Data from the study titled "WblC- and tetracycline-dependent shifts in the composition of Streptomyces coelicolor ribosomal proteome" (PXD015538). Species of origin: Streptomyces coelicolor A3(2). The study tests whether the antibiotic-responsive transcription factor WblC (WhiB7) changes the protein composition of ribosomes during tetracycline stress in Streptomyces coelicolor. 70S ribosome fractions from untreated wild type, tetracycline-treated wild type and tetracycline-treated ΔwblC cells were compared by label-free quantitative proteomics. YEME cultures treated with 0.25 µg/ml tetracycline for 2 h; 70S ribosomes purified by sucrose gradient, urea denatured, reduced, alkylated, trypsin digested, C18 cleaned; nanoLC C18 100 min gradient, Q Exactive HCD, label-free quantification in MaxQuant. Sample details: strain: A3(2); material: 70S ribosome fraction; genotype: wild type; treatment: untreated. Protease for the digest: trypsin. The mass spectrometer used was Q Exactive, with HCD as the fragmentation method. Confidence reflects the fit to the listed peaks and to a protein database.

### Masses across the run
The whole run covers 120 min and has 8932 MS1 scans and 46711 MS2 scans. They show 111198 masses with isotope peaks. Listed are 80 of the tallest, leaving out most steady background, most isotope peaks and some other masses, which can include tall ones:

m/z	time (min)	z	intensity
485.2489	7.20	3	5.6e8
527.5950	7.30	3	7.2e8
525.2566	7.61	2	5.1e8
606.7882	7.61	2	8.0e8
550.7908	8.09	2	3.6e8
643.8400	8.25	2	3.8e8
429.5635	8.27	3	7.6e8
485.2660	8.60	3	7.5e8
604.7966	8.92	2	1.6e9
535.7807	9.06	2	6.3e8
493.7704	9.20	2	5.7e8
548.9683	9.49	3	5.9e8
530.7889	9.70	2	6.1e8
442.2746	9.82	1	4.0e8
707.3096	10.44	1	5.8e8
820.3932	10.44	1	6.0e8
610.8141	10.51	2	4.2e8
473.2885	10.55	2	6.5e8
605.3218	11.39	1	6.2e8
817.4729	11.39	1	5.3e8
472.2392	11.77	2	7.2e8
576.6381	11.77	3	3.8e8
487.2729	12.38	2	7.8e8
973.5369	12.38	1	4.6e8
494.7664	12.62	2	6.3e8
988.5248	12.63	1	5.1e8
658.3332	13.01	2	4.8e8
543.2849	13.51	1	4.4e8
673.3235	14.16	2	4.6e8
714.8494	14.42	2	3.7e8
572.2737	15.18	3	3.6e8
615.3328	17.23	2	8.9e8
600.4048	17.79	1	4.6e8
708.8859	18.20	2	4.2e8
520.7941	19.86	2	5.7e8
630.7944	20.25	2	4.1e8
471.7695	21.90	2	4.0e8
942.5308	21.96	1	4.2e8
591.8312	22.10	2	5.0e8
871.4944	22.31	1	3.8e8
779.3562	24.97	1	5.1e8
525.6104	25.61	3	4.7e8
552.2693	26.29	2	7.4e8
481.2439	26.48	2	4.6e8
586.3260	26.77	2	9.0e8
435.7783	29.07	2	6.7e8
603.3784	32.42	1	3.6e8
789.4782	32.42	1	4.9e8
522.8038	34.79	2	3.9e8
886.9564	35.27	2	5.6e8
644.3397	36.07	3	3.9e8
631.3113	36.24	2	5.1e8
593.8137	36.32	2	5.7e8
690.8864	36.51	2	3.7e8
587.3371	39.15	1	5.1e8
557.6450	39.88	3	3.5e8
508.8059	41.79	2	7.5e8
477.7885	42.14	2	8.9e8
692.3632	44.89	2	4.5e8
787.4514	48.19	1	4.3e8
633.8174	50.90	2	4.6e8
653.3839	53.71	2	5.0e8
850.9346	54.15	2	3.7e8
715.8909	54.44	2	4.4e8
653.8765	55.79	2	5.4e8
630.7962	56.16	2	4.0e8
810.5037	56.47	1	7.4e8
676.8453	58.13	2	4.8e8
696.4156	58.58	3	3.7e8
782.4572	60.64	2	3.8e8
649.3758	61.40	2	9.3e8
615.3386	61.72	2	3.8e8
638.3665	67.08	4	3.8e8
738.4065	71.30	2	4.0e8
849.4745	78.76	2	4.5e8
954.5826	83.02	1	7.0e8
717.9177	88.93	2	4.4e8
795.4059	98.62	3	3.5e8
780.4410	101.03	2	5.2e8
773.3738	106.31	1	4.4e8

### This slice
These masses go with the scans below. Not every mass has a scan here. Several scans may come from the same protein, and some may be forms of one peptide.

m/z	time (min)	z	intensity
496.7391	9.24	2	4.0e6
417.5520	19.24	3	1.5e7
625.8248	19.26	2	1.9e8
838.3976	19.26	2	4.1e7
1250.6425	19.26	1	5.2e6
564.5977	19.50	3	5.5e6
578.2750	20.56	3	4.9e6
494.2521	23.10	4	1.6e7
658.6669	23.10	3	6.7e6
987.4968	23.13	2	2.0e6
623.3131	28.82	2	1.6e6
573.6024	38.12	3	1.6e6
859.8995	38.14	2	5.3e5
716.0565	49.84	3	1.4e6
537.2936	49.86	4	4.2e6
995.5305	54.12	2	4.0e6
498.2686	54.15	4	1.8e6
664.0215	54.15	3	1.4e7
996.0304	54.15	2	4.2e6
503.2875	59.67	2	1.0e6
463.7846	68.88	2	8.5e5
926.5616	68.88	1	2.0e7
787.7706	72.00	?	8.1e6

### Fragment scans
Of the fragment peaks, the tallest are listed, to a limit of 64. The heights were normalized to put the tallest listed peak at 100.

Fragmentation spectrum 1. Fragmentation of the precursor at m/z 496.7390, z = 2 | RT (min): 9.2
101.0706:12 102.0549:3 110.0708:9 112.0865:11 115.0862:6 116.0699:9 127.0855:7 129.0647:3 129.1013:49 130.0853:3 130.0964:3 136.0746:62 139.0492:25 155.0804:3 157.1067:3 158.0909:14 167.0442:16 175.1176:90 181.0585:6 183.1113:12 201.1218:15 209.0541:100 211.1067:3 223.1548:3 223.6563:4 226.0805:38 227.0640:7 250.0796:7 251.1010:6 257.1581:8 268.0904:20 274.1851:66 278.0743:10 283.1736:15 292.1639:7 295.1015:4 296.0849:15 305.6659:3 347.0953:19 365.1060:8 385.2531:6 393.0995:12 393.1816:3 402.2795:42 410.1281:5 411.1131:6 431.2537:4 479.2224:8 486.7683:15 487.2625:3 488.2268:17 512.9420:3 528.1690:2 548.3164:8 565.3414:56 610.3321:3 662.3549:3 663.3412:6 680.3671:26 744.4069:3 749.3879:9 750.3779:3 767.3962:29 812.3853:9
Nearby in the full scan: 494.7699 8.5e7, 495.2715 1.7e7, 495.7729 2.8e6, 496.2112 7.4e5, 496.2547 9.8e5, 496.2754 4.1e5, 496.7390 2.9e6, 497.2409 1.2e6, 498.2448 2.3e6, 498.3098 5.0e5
Fragment assignments: 175.1176 y1 | 274.1851 y2 | 402.2795 y3 | 565.3414 y4 | 283.1736 y4(2+) | 680.3671 y5 | 767.3962 y6 | 226.0805 b2 | 157.1067 y1-H2O | 158.0909 y1-NH3 | 257.1581 y2-NH3 | 385.2531 y3-NH3 | 548.3164 y4-NH3 | 662.3549 y5-H2O | 663.3412 y5-NH3 | 749.3879 y6-H2O | 750.3779 y6-NH3 | 209.0541 b2-NH3 | 295.1015 b3-H2O | 296.0849 b3-NH3 | 410.1281 b4-H2O | 411.1131 b4-NH3 | 488.2268 prec-NH3(2+) | 292.1639 YK internal | 101.0706 imm Q | 112.0865 imm R-NH3 | 136.0746 imm Y
Rank 1: (pyro)-QNSDYKVR
Confidence in the match: firm, 99%
Protein: Small ribosomal subunit protein uS4 (rpsD, Q9KXP5)

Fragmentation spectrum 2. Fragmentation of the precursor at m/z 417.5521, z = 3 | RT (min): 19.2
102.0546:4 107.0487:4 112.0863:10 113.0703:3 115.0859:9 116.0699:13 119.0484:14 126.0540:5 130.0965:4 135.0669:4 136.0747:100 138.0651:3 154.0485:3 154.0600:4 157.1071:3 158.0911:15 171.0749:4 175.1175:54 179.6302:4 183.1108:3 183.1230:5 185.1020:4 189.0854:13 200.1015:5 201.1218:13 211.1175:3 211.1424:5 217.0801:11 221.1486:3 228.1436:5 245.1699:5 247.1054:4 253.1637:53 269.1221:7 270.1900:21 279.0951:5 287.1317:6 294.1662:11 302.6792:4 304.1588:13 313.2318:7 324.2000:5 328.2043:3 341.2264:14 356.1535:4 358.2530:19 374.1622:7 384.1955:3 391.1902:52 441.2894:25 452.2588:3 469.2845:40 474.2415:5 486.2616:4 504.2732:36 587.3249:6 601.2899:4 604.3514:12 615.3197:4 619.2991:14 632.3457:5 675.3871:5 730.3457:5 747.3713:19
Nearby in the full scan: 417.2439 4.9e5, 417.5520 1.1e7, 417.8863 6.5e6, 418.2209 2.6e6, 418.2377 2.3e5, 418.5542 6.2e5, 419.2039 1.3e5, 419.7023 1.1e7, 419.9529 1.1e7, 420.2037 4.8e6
Fragment assignments: 175.1175 y1 | 304.1588 y2 | 391.1902 y3 | 504.2732 y4 | 619.2991 y5 | 270.1900 b2 | 341.2264 b3 | 469.2845 b4 | 632.3457 b5 | 747.3713 b6 | 474.2415 b8(2+) | 157.1071 y1-H2O | 158.0911 y1-NH3 | 287.1317 y2-NH3 | 374.1622 y3-NH3 | 486.2616 y4-H2O | 601.2899 y5-H2O | 253.1637 b2-NH3 | 324.2000 b3-NH3 | 452.2588 b4-NH3 | 615.3197 b5-NH3 | 730.3457 b6-NH3 | 313.2318 a3 | 441.2894 a4 | 604.3514 a5 | 183.1108 LS-H2O internal | 189.0854 SE-CO internal | 200.1015 AQ internal | 201.1218 LS internal | 217.0801 SE internal | 228.1436 RA internal | 279.0951 YD internal | 102.0546 imm E | 112.0863 imm R-NH3 | 136.0747 imm Y
Rank 1: LRAQYDLSER
Confidence in the match: firm, 99%
Protein: Small ribosomal subunit protein uS4 (rpsD, Q9KXP5)

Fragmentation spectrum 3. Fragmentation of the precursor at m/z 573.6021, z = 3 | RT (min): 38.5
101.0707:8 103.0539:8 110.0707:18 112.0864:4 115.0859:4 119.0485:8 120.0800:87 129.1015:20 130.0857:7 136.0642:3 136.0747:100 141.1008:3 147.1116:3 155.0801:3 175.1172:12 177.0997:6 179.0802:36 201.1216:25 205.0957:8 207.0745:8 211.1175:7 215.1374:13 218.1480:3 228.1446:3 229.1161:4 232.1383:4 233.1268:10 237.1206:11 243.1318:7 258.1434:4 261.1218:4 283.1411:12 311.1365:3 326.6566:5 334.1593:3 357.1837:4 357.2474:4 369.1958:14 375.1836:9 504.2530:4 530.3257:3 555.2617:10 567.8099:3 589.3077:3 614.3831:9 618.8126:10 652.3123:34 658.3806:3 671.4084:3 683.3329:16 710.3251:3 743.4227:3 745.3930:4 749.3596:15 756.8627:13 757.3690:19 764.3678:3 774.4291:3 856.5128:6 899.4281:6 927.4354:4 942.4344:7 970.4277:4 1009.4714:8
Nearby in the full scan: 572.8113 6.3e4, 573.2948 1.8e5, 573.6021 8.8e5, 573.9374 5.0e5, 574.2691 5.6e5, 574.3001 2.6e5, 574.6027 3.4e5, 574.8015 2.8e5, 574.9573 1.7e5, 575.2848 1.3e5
Fragment assignments: 175.1172 y1 | 232.1383 y2 | 369.1958 y3 | 555.2617 y5 | 652.3123 y6 | 326.6566 y6(2+) | 749.3596 y7 | 375.1836 y7(2+) | 1009.4714 y9 | 618.8126 y11(2+) | 683.3329 y12(2+) | 756.8627 y13(2+) | 207.0745 b1 | 710.3251 b5 | 970.4277 b7 | 179.0802 a1 | 942.4344 a7 | 155.0801 PG internal | 228.1446 AR internal | 233.1268 PY-CO internal | 261.1218 PY internal | 357.1837 EAR internal | 504.2530 FEAR internal | 110.0707 imm H | 112.0864 imm R-NH3 | 120.0800 imm F | 136.0747 imm Y | 757.3690 y13(2+) isotope
Rank 1: (carb)-YFEARPYPPGEHGR
Confidence in the match: good, 90%
Protein: Small ribosomal subunit protein uS4 (rpsD, Q9KXP5)

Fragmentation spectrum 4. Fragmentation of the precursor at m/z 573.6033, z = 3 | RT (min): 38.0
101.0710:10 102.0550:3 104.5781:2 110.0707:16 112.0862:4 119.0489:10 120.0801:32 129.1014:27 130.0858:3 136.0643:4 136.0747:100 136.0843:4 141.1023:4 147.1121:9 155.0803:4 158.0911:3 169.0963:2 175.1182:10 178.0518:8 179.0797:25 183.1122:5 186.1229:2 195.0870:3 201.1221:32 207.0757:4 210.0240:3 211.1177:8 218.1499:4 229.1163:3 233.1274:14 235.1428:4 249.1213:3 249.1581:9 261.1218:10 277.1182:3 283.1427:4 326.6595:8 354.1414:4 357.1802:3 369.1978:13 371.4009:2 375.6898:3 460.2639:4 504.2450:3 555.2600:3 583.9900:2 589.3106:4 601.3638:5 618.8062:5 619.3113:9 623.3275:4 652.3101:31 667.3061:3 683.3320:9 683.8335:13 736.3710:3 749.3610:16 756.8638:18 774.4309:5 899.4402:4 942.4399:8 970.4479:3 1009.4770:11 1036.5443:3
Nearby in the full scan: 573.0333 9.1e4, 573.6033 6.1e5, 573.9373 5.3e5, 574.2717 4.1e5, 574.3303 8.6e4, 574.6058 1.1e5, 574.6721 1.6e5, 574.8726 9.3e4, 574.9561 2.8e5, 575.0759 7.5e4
Same precursor as scan 3. Shared peaks include that scan's y5, y6, y6(2+), y7, y9, y11(2+), y12(2+) and y13(2+).
Fragment assignments: 175.1182 y1 | 369.1978 y3 | 555.2600 y5 | 652.3101 y6 | 326.6595 y6(2+) | 749.3610 y7 | 1009.4770 y9 | 618.8062 y11(2+) | 683.3320 y12(2+) | 756.8638 y13(2+) | 207.0757 b1 | 354.1414 b2 | 970.4479 b7 | 158.0911 y1-NH3 | 179.0797 a1 | 942.4399 a7 | 155.0803 PG internal | 195.0870 HG internal | 233.1274 PY-CO internal | 249.1213 FE-CO internal | 261.1218 PY internal | 277.1182 FE internal | 102.0550 imm E | 110.0707 imm H | 112.0862 imm R-NH3 | 120.0801 imm F | 136.0747 imm Y | 683.8335 y12(2+) isotope
Rank 1: (carb)-YFEARPYPPGEHGR
Confidence in the match: good, 90%
Protein: Small ribosomal subunit protein uS4 (rpsD, Q9KXP5)

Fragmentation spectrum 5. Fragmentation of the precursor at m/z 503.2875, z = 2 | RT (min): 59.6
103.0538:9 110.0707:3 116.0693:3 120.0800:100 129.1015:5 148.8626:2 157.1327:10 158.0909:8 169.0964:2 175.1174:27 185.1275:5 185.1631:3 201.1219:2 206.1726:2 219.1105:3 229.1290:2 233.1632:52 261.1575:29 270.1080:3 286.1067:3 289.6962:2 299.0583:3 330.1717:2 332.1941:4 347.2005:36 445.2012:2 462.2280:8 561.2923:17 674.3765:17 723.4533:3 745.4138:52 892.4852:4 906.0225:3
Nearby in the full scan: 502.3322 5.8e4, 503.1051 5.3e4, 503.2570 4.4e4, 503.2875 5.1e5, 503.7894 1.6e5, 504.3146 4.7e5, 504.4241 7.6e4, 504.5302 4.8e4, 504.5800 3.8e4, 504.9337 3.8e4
Fragment assignments: 175.1174 y1 | 347.2005 y3 | 462.2280 y4 | 561.2923 y5 | 674.3765 y6 | 745.4138 y7 | 892.4852 y8 | 261.1575 b2 | 332.1941 b3 | 158.0909 y1-NH3 | 229.1290 y2-NH3 | 330.1717 y3-NH3 | 445.2012 y4-NH3 | 233.1632 a2 | 157.1327 AL-CO internal | 185.1275 AL internal | 219.1105 FA internal | 120.0800 imm F
Rank 1: LFALVDTAR
Confidence in the match: firm, 99%
Protein: Uncharacterized protein (SCO5203, Q9FCI5)

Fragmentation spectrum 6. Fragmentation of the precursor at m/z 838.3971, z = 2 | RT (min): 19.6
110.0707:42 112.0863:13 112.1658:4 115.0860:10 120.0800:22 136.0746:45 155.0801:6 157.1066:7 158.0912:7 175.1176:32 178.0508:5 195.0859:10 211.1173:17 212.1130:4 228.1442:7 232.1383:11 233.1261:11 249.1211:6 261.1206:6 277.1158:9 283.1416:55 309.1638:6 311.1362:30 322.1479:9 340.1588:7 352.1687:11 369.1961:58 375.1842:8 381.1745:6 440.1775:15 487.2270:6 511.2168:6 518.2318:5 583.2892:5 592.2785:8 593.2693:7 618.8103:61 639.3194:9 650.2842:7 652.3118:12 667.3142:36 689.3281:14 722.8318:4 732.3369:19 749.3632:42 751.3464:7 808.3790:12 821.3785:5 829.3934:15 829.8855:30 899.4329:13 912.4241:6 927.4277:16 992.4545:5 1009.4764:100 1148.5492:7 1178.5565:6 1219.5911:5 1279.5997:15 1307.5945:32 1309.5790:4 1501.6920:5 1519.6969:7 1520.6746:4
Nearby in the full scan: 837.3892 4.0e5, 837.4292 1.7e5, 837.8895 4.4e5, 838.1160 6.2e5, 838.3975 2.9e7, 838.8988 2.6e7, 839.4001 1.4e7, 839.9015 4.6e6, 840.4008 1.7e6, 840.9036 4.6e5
Relative to scan 3, this peptide measures about 43.00 Da lighter. The peaks in common include scan 3's y1, y2, y3, y6, y7, y7(2+), y9 and y11(2+). Moved by the same mass: that scan's b5 to 667.3142, b7 to 927.4277.
Fragment assignments: 175.1176 y1 | 232.1383 y2 | 369.1961 y3 | 652.3118 y6 | 749.3632 y7 | 375.1842 y7(2+) | 912.4241 y8 | 1009.4764 y9 | 583.2892 y10(2+) | 618.8103 y11(2+) | 311.1362 b2 | 440.1775 b3 | 511.2168 b4 | 667.3142 b5 | 927.4277 b7 | 1178.5565 b10 | 1307.5945 b11 | 722.8318 b12(2+) | 751.3464 b13(2+) | 157.1066 y1-H2O | 158.0912 y1-NH3 | 352.1687 y3-NH3 | 732.3369 y7-NH3 | 992.4545 y9-NH3 | 1148.5492 y10-NH3 | 1219.5911 y11-NH3 | 650.2842 b5-NH3 | 283.1416 a2 | 639.3194 a5 | 899.4329 a7 | 1279.5997 a11 | 829.3934 prec-H2O(2+) | 829.8855 prec-NH3(2+) | 155.0801 PG internal | 195.0859 HG internal | 228.1442 AR internal | 233.1261 PY-CO internal | 249.1211 FE-CO internal | 261.1206 PY internal | 277.1158 FE internal | 381.1745 PPGE internal | 518.2318 PPGEH internal | 110.0707 imm H | 112.0863 imm R-NH3 | 120.0800 imm F | 136.0746 imm Y
Rank 1: YFEARPYPPGEHGR
Confidence in the match: firm, 99%
Protein: Small ribosomal subunit protein uS4 (rpsD, Q9KXP5)

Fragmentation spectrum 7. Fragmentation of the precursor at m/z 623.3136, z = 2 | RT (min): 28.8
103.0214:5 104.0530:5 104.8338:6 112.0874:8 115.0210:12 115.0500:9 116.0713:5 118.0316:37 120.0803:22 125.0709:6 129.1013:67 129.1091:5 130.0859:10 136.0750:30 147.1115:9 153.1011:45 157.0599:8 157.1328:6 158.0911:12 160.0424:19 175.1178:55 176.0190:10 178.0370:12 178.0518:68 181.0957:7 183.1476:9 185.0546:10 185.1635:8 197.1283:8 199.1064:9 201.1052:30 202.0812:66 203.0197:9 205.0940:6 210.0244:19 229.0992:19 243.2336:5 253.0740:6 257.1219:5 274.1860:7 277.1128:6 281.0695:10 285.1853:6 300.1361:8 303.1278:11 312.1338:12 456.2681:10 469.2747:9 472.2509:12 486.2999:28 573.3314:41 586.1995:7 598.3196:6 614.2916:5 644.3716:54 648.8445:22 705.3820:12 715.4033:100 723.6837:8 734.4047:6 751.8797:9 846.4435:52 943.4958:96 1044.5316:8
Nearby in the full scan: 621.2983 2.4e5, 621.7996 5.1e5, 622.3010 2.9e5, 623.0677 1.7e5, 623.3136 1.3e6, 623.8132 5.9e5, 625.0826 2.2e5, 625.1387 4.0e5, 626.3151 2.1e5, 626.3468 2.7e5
Fragment assignments: 175.1178 y1 | 486.2999 y4 | 573.3314 y5 | 644.3716 y6 | 715.4033 y7 | 846.4435 y8 | 943.4958 y9 | 472.2509 y9(2+) | 202.0812 b2 | 303.1278 b3 | 158.0911 y1-NH3 | 469.2747 y4-NH3 | 185.0546 b2-NH3 | 181.0957 TP-H2O internal | 199.1064 TP internal | 201.1052 PM-CO internal | 229.0992 PM internal | 300.1361 PMA internal | 104.0530 imm M | 112.0874 imm R-NH3
Rank 1: SNTPMAASPLTR
Confidence in the match: firm, 99%
Protein: Uncharacterized protein (SCO5203, Q9FCI5)

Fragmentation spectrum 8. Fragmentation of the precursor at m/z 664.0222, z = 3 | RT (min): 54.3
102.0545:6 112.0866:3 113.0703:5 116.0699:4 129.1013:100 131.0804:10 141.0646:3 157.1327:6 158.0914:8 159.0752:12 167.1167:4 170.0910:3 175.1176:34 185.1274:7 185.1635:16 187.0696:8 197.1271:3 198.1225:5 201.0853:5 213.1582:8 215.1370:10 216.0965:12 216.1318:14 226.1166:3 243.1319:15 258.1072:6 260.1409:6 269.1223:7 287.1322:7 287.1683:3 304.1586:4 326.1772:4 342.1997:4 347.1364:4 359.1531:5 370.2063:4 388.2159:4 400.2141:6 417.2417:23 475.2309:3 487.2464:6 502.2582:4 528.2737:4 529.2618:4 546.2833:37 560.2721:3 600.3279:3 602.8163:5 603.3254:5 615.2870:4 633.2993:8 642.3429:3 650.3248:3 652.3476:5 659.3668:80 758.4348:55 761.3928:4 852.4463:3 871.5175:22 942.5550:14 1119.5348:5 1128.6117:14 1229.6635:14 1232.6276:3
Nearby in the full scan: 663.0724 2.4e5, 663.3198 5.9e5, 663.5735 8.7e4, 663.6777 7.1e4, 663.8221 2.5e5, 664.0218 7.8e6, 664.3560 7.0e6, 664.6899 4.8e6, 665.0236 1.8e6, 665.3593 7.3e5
Fragment assignments: 175.1176 y1 | 304.1586 y2 | 417.2417 y3 | 546.2833 y4 | 659.3668 y5 | 758.4348 y6 | 871.5175 y7 | 942.5550 y8 | 1128.6117 y10 | 1229.6635 y11 | 852.4463 y15(2+) | 159.0752 b2 | 287.1683 b3 | 388.2159 b4 | 502.2582 b5 | 633.2993 b6 | 761.3928 b7 | 1119.5348 b11 | 560.2721 b11(2+) | 1232.6276 b12 | 158.0914 y1-NH3 | 287.1322 y2-NH3 | 400.2141 y3-NH3 | 528.2737 y4-H2O | 529.2618 y4-NH3 | 642.3429 y5-NH3 | 141.0646 b2-H2O | 370.2063 b4-H2O | 615.2870 b6-H2O | 131.0804 a2 | 157.1327 AL-CO internal | 185.1274 AL internal | 185.1635 LV-CO internal | 187.0696 GE internal | 198.1225 SK-H2O internal | 201.0853 EA internal | 213.1582 LV internal | 215.1370 IE-CO internal | 216.0965 TN internal | 216.1318 SK internal | 243.1319 IE internal | 258.1072 GEA internal | 260.1409 MK internal | 342.1997 VIE internal | 347.1364 TNM internal | 359.1531 TGEA internal | 475.2309 KTNM internal | 102.0545 imm E | 112.0866 imm R-NH3
Rank 1: ASKTNMKTGEALVIELER
Confidence in the match: firm, 99%
Protein: Small ribosomal subunit protein uS4 (rpsD, Q9KXP5)

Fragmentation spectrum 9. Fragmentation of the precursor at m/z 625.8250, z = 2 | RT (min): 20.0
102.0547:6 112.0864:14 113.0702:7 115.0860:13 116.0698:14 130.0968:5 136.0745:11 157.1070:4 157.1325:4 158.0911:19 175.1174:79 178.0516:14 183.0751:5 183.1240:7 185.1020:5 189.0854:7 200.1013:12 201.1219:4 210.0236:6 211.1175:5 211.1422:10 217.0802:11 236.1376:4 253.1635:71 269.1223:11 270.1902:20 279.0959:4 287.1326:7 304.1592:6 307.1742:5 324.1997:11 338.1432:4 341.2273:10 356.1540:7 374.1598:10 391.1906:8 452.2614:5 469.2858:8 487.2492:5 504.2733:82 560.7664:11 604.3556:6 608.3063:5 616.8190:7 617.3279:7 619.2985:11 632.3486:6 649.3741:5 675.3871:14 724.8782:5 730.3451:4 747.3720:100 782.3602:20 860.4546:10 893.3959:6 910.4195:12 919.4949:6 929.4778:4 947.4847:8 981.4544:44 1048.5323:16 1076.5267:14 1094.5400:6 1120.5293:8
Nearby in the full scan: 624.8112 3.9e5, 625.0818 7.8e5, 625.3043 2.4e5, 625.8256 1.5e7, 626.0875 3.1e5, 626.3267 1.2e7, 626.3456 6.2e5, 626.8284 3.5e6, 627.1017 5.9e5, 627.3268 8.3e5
The same neutral mass as scan 2, in a different charge state. The peaks in common include that scan's b4, b5, b6, y1, y2, y3, y4 and y5.
Fragment assignments: 175.1174 y1 | 304.1592 y2 | 391.1906 y3 | 504.2733 y4 | 619.2985 y5 | 782.3602 y6 | 910.4195 y7 | 981.4544 y8 | 270.1902 b2 | 341.2273 b3 | 469.2858 b4 | 632.3486 b5 | 747.3720 b6 | 860.4546 b7 | 947.4847 b8 | 1076.5267 b9 | 157.1070 y1-H2O | 158.0911 y1-NH3 | 287.1326 y2-NH3 | 374.1598 y3-NH3 | 487.2492 y4-NH3 | 893.3959 y7-NH3 | 1120.5293 y9-NH3 | 560.7664 y9-NH3(2+) | 253.1635 b2-NH3 | 324.1997 b3-NH3 | 452.2614 b4-NH3 | 730.3451 b6-NH3 | 929.4778 b8-H2O | 604.3556 a5 | 919.4949 a8 | 1048.5323 a9 | 616.8190 prec-H2O(2+) | 189.0854 SE-CO internal | 200.1013 AQ internal | 201.1219 LS internal | 217.0802 SE internal | 279.0959 YD internal | 102.0547 imm E | 112.0864 imm R-NH3 | 136.0745 imm Y
Rank 1: LRAQYDLSER
Confidence in the match: firm, 99%
Protein: Small ribosomal subunit protein uS4 (rpsD, Q9KXP5)

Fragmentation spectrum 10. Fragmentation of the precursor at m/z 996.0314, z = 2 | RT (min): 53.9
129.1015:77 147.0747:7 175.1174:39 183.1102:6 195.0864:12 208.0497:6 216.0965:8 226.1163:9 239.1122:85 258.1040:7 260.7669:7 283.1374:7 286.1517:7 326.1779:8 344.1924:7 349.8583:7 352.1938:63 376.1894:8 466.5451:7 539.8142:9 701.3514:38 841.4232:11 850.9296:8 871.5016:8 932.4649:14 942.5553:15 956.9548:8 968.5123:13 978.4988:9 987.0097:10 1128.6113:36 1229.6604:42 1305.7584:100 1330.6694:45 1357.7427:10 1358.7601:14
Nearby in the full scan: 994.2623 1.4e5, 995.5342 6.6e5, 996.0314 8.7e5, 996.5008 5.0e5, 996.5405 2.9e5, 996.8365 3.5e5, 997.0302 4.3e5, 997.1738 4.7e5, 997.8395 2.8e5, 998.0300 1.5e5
Fragment assignments: 175.1174 y1 | 942.5553 y8 | 1128.6113 y10 | 1229.6604 y11 | 1357.7427 y12 | 286.1517 y2-H2O | 987.0097 prec-NH3(2+) | 258.1040 GEA internal
Rank 1: ASKTNMKTGEALVIELER picked at isotope +1
Confidence in the match: good, 90%
Protein: Small ribosomal subunit protein uS4 (rpsD, Q9KXP5)

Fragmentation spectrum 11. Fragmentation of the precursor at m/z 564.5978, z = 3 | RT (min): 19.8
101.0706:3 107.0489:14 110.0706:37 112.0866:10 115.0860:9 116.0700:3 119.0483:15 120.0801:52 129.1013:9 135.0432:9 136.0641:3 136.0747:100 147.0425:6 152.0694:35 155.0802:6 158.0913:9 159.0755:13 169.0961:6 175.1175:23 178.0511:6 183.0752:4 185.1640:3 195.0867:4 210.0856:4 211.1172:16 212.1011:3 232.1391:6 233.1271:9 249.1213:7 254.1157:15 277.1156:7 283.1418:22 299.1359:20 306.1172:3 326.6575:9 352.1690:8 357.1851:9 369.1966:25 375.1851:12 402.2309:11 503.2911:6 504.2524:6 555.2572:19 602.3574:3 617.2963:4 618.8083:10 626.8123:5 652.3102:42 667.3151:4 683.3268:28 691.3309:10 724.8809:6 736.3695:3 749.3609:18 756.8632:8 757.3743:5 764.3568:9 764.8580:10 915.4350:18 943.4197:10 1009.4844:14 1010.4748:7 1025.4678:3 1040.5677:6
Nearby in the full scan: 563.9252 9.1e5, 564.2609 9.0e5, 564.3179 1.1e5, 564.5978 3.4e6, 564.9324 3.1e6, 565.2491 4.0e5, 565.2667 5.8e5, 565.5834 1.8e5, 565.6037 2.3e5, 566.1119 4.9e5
Against scan 6, the neutral mass is about 15.99 Da heavier. The peaks in common include that scan's b5, y1, y2, y3, y6, y7 and y7(2+). Shifted by that mass, divided by the ion's charge: that scan's b7 to 943.4197, y9 to 1025.4678, y11(2+) to 626.8123.
Fragment assignments: 175.1175 y1 | 232.1391 y2 | 369.1966 y3 | 555.2572 y5 | 652.3102 y6 | 326.6575 y6(2+) | 749.3609 y7 | 375.1851 y7(2+) | 1025.4678 y9 | 626.8123 y11(2+) | 691.3309 y12(2+) | 764.8580 y13(2+) | 667.3151 b5 | 943.4197 b7 | 158.0913 y1-NH3 | 352.1690 y3-NH3 | 283.1418 a2 | 155.0802 PG internal | 195.0867 HG internal | 249.1213 FE-CO internal | 277.1156 FE internal | 357.1851 EAR internal | 504.2524 FEAR internal | 110.0706 imm H | 112.0866 imm R-NH3 | 120.0801 imm F | 136.0747 imm Y
Rank 1: YFEARP(ox)YPPGEHGR
Confidence in the match: fair, 70%
Protein: Small ribosomal subunit protein uS4 (rpsD, Q9KXP5), if the peptide is right

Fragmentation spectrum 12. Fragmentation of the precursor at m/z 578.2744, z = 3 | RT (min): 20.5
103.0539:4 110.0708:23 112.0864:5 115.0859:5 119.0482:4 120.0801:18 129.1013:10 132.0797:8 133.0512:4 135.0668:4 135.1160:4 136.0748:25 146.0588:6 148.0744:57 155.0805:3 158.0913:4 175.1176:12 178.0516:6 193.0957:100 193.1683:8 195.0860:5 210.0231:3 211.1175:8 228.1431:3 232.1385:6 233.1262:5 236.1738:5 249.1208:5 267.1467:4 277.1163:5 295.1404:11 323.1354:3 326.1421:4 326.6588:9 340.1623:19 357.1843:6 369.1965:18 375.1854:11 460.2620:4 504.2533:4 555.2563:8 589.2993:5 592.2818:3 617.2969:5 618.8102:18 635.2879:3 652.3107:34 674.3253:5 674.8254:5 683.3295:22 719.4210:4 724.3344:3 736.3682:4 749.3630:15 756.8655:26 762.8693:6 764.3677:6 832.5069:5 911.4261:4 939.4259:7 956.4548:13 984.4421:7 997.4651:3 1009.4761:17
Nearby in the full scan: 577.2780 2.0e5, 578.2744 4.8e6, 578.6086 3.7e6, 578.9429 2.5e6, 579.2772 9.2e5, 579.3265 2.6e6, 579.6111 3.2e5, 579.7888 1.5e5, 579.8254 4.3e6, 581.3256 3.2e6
Compared with scan 6, the neutral mass is about 57.02 Da heavier. Recurring here: that scan's y1, y2, y3, y6, y7, y7(2+), y9 and y11(2+). Moved by the same mass: that scan's b5 to 724.3344, b7 to 984.4421.
Fragment assignments: 175.1176 y1 | 232.1385 y2 | 369.1965 y3 | 555.2563 y5 | 652.3107 y6 | 326.6588 y6(2+) | 749.3630 y7 | 375.1854 y7(2+) | 1009.4761 y9 | 618.8102 y11(2+) | 683.3295 y12(2+) | 756.8655 y13(2+) | 724.3344 b5 | 984.4421 b7 | 158.0913 y1-NH3 | 635.2879 y6-NH3 | 674.3253 y12-H2O(2+) | 193.0957 a1 | 340.1623 a2 | 956.4548 a7 | 155.0805 PG internal | 195.0860 HG internal | 228.1431 AR internal | 249.1208 FE-CO internal | 277.1163 FE internal | 357.1843 EAR internal | 504.2533 FEAR internal | 110.0708 imm H | 112.0864 imm R-NH3 | 120.0801 imm F | 136.0748 imm Y | 674.8254 y12-H2O(2+) isotope
Rank 1: (cam)-YFEARPYPPGEHGR
Confidence in the match: good, 90%
Protein: Small ribosomal subunit protein uS4 (rpsD, Q9KXP5)

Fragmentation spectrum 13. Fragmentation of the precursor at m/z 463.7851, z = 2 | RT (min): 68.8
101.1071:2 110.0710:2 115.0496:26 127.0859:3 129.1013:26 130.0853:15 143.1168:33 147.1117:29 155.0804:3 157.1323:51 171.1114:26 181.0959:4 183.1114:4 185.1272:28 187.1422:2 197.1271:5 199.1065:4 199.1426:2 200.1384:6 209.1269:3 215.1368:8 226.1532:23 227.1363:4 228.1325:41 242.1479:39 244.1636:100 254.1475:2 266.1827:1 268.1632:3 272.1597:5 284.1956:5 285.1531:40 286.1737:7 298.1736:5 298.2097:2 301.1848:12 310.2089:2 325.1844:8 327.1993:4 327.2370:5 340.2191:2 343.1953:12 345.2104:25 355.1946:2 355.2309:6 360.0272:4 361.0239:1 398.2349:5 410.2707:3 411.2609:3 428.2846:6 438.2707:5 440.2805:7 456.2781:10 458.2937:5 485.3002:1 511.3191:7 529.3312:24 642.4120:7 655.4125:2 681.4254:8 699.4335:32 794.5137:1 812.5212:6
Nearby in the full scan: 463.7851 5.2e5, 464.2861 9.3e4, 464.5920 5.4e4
Fragment assignments: 147.1117 y1 | 244.1636 y2 | 345.2104 y3 | 458.2937 y4 | 529.3312 y5 | 642.4120 y6 | 699.4335 y7 | 812.5212 y8 | 115.0496 b1 | 228.1325 b2 | 285.1531 b3 | 398.2349 b4 | 129.1013 y1-H2O | 130.0853 y1-NH3 | 226.1532 y2-H2O | 227.1363 y2-NH3 | 327.1993 y3-H2O | 440.2805 y4-H2O | 511.3191 y5-H2O | 681.4254 y7-H2O | 794.5137 y8-H2O | 200.1384 a2 | 143.1168 LG-CO internal | 157.1323 IA-CO internal | 171.1114 LG internal | 181.0959 TP-H2O internal | 185.1272 IA internal | 187.1422 LT-CO internal | 197.1271 LT-H2O internal | 199.1065 TP internal | 215.1368 LT internal | 242.1479 GIA internal | 268.1632 ALT-H2O internal | 284.1956 LGI internal | 286.1737 ALT internal | 298.2097 IAL internal | 355.2309 LGIA internal | 101.1071 imm K
Rank 1: (carb)-ALGIALTPK
Confidence in the match: good, 90%
Protein: Small ribosomal subunit protein uS4 (rpsD, Q9KXP5)

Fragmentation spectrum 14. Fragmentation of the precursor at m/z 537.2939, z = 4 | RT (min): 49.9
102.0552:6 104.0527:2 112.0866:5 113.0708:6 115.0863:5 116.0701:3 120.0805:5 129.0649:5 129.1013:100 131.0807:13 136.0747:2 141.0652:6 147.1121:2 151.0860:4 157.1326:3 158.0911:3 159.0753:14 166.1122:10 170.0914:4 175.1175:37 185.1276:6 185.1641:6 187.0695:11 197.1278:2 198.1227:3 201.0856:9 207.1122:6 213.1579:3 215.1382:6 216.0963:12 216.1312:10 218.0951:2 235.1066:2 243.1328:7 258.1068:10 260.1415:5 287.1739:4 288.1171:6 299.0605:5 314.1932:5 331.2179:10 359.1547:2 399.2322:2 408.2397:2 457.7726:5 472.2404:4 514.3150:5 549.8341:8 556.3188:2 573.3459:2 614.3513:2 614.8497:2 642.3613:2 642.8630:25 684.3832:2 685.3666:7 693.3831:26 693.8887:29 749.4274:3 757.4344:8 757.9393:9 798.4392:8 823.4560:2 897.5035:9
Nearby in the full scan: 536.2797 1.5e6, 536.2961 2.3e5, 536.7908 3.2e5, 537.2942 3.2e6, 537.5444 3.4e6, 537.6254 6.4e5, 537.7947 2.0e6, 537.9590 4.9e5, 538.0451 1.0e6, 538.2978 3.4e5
Against scan 8, this peptide measures about 156.10 Da heavier. Recurring here: that scan's b2, b3 and y1. Shifted by that mass: scan 8's y3 to 573.3459 (y4 here).
Fragment assignments: 175.1175 y1 | 331.2179 y2 | 166.1122 y2(2+) | 573.3459 y4 | 408.2397 y6(2+) | 457.7726 y7(2+) | 514.3150 y8(2+) | 549.8341 y9(2+) | 614.3513 y10(2+) | 642.8630 y11(2+) | 693.3831 y12(2+) | 757.4344 y13(2+) | 159.0753 b2 | 287.1739 b3 | 158.0911 y1-NH3 | 314.1932 y2-NH3 | 556.3188 y4-NH3 | 684.3832 y5-H2O | 685.3666 y5-NH3 | 798.4392 y6-NH3 | 399.2322 y6-H2O(2+) | 897.5035 y7-NH3 | 141.0652 b2-H2O | 131.0807 a2 | 157.1326 AL-CO internal | 185.1276 AL internal | 185.1641 LV-CO internal | 187.0695 GE internal | 198.1227 SK-H2O internal | 201.0856 EA internal | 213.1579 LV internal | 215.1382 IE-CO internal | 216.0963 TN internal | 216.1312 SK internal | 243.1328 IE internal | 258.1068 GEA internal | 260.1415 MK internal | 288.1171 TGE internal | 359.1547 TGEA internal | 102.0552 imm E | 104.0527 imm M | 112.0866 imm R-NH3 | 614.8497 y10(2+) isotope | 693.8887 y12(2+) isotope | 757.9393 y13(2+) isotope
Rank 1: ASKTNMKTGEALVIELERR
Confidence in the match: firm, 99%
Protein: Small ribosomal subunit protein uS4 (rpsD, Q9KXP5)

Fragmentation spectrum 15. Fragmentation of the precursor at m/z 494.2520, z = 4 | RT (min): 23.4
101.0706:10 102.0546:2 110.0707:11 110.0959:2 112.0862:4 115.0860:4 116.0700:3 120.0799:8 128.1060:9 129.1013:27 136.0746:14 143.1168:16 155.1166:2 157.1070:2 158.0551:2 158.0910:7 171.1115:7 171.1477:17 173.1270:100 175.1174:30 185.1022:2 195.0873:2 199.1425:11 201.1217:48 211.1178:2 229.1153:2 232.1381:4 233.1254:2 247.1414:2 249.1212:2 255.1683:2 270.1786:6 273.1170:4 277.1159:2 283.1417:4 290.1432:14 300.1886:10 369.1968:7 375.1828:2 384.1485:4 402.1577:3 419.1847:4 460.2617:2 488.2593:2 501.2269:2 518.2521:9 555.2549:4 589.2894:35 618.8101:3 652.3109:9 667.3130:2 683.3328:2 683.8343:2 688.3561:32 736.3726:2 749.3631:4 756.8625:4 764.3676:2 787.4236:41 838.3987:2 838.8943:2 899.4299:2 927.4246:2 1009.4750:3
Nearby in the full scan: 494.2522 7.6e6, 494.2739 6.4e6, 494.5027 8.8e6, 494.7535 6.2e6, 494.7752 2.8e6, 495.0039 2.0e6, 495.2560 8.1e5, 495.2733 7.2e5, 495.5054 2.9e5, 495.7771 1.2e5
Relative to scan 12, this peptide measures about 241.18 Da heavier. The peaks in common include scan 12's y5, y6, y7, y7(2+), y9, y11(2+), y12(2+) and y13(2+).
Fragment assignments: 175.1174 y1 | 232.1381 y2 | 369.1968 y3 | 185.1022 y3(2+) | 555.2549 y5 | 652.3109 y6 | 749.3631 y7 | 375.1828 y7(2+) | 1009.4750 y9 | 618.8101 y11(2+) | 683.3328 y12(2+) | 756.8625 y13(2+) | 838.3987 y14(2+) | 171.1115 b2 | 157.1070 y1-H2O | 158.0910 y1-NH3 | 143.1168 a2 | 488.2593 ARPY internal | 102.0546 imm E | 110.0707 imm H | 112.0862 imm R-NH3 | 120.0799 imm F | 136.0746 imm Y | 683.8343 y12(2+) isotope | 838.8943 y14(2+) isotope
Rank 1: AVKYFEARPYPPGEHGR
Confidence in the match: firm, 99%
Protein: Small ribosomal subunit protein uS4 (rpsD, Q9KXP5)

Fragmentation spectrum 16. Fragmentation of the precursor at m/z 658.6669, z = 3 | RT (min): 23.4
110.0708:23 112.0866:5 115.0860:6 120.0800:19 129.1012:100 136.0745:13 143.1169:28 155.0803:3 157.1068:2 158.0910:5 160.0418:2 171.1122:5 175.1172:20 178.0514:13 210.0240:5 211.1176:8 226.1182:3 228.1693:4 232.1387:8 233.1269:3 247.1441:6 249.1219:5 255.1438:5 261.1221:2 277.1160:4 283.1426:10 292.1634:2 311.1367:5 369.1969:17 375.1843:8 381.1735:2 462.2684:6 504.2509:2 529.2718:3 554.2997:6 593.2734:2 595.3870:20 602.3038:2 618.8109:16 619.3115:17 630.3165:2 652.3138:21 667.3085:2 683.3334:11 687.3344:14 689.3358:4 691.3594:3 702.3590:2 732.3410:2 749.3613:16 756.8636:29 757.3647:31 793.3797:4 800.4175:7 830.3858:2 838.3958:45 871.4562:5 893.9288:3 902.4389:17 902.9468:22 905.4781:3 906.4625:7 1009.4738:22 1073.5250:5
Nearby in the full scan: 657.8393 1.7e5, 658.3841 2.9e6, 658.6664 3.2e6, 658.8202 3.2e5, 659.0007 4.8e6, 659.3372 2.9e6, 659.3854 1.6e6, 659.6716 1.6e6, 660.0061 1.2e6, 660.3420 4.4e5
Same neutral mass as scan 15, in a different charge state and at about the same time. Recurring here: scan 15's y6, y7, y7(2+), y9, y11(2+), y12(2+), y13(2+) and y14(2+).
Fragment assignments: 175.1172 y1 | 232.1387 y2 | 369.1969 y3 | 652.3138 y6 | 749.3613 y7 | 375.1843 y7(2+) | 1009.4738 y9 | 618.8109 y11(2+) | 683.3334 y12(2+) | 756.8636 y13(2+) | 838.3958 y14(2+) | 902.4389 y15(2+) | 171.1122 b2 | 462.2684 b4 | 157.1068 y1-H2O | 158.0910 y1-NH3 | 732.3410 y7-NH3 | 893.9288 y15-NH3(2+) | 143.1169 a2 | 155.0803 PG internal | 228.1693 VK internal | 233.1269 PY-CO internal | 249.1219 FE-CO internal | 261.1221 PY internal | 277.1160 FE internal | 283.1426 YF-CO internal | 292.1634 KY internal | 311.1367 YF internal | 381.1735 PPGE internal | 504.2509 FEAR internal | 110.0708 imm H | 112.0866 imm R-NH3 | 120.0800 imm F | 136.0745 imm Y | 619.3115 y11(2+) isotope | 757.3647 y13(2+) isotope | 902.9468 y15(2+) isotope
Rank 1: AVKYFEARPYPPGEHGR
Confidence in the match: firm, 99%
Protein: Small ribosomal subunit protein uS4 (rpsD, Q9KXP5)

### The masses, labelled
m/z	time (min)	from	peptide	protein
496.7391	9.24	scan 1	(pyro)-QNSDYKVR	rpsD
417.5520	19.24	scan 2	LRAQYDLSER	rpsD
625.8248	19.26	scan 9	LRAQYDLSER	rpsD
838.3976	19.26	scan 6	YFEARPYPPGEHGR	rpsD
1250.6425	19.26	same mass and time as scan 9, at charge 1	LRAQYDLSER	rpsD
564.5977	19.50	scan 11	YFEARP(ox)YPPGEHGR (uncertain)	rpsD, if the peptide is right
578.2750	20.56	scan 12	(cam)-YFEARPYPPGEHGR	rpsD
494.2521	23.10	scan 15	AVKYFEARPYPPGEHGR	rpsD
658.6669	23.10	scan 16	AVKYFEARPYPPGEHGR	rpsD
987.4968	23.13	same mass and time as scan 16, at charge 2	AVKYFEARPYPPGEHGR	rpsD
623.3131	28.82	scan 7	SNTPMAASPLTR	Uncharacterized protein (Q9FCI5)
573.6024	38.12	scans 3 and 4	(carb)-YFEARPYPPGEHGR	rpsD
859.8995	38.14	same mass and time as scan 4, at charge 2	(carb)-YFEARPYPPGEHGR	rpsD
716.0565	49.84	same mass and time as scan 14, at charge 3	ASKTNMKTGEALVIELERR	rpsD
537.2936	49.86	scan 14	ASKTNMKTGEALVIELERR	rpsD
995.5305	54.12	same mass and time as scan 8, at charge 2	ASKTNMKTGEALVIELER	rpsD
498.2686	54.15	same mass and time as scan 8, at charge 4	ASKTNMKTGEALVIELER	rpsD
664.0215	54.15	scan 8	ASKTNMKTGEALVIELER	rpsD
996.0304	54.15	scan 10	ASKTNMKTGEALVIELER picked at isotope +1	rpsD
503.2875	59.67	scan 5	LFALVDTAR	Uncharacterized protein (Q9FCI5)
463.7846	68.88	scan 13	(carb)-ALGIALTPK	rpsD
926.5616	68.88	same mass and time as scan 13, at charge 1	(carb)-ALGIALTPK	rpsD
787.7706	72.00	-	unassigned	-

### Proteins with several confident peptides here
- Scans 1, 2, 3, 4, 6, 8, 9, 10, 12, 13, 14, 15 and 16: 7 peptides of Small ribosomal subunit protein uS4 (rpsD, Q9KXP5). These scans cover residues 14-39, 43-50, 57-66 and 75-93 of its 204 residues. Scan 11 may belong here too.
- Scans 5 and 7: 2 peptides of Uncharacterized protein (SCO5203, Q9FCI5). These scans cover residues 45-56 and 76-84 of its 223 residues.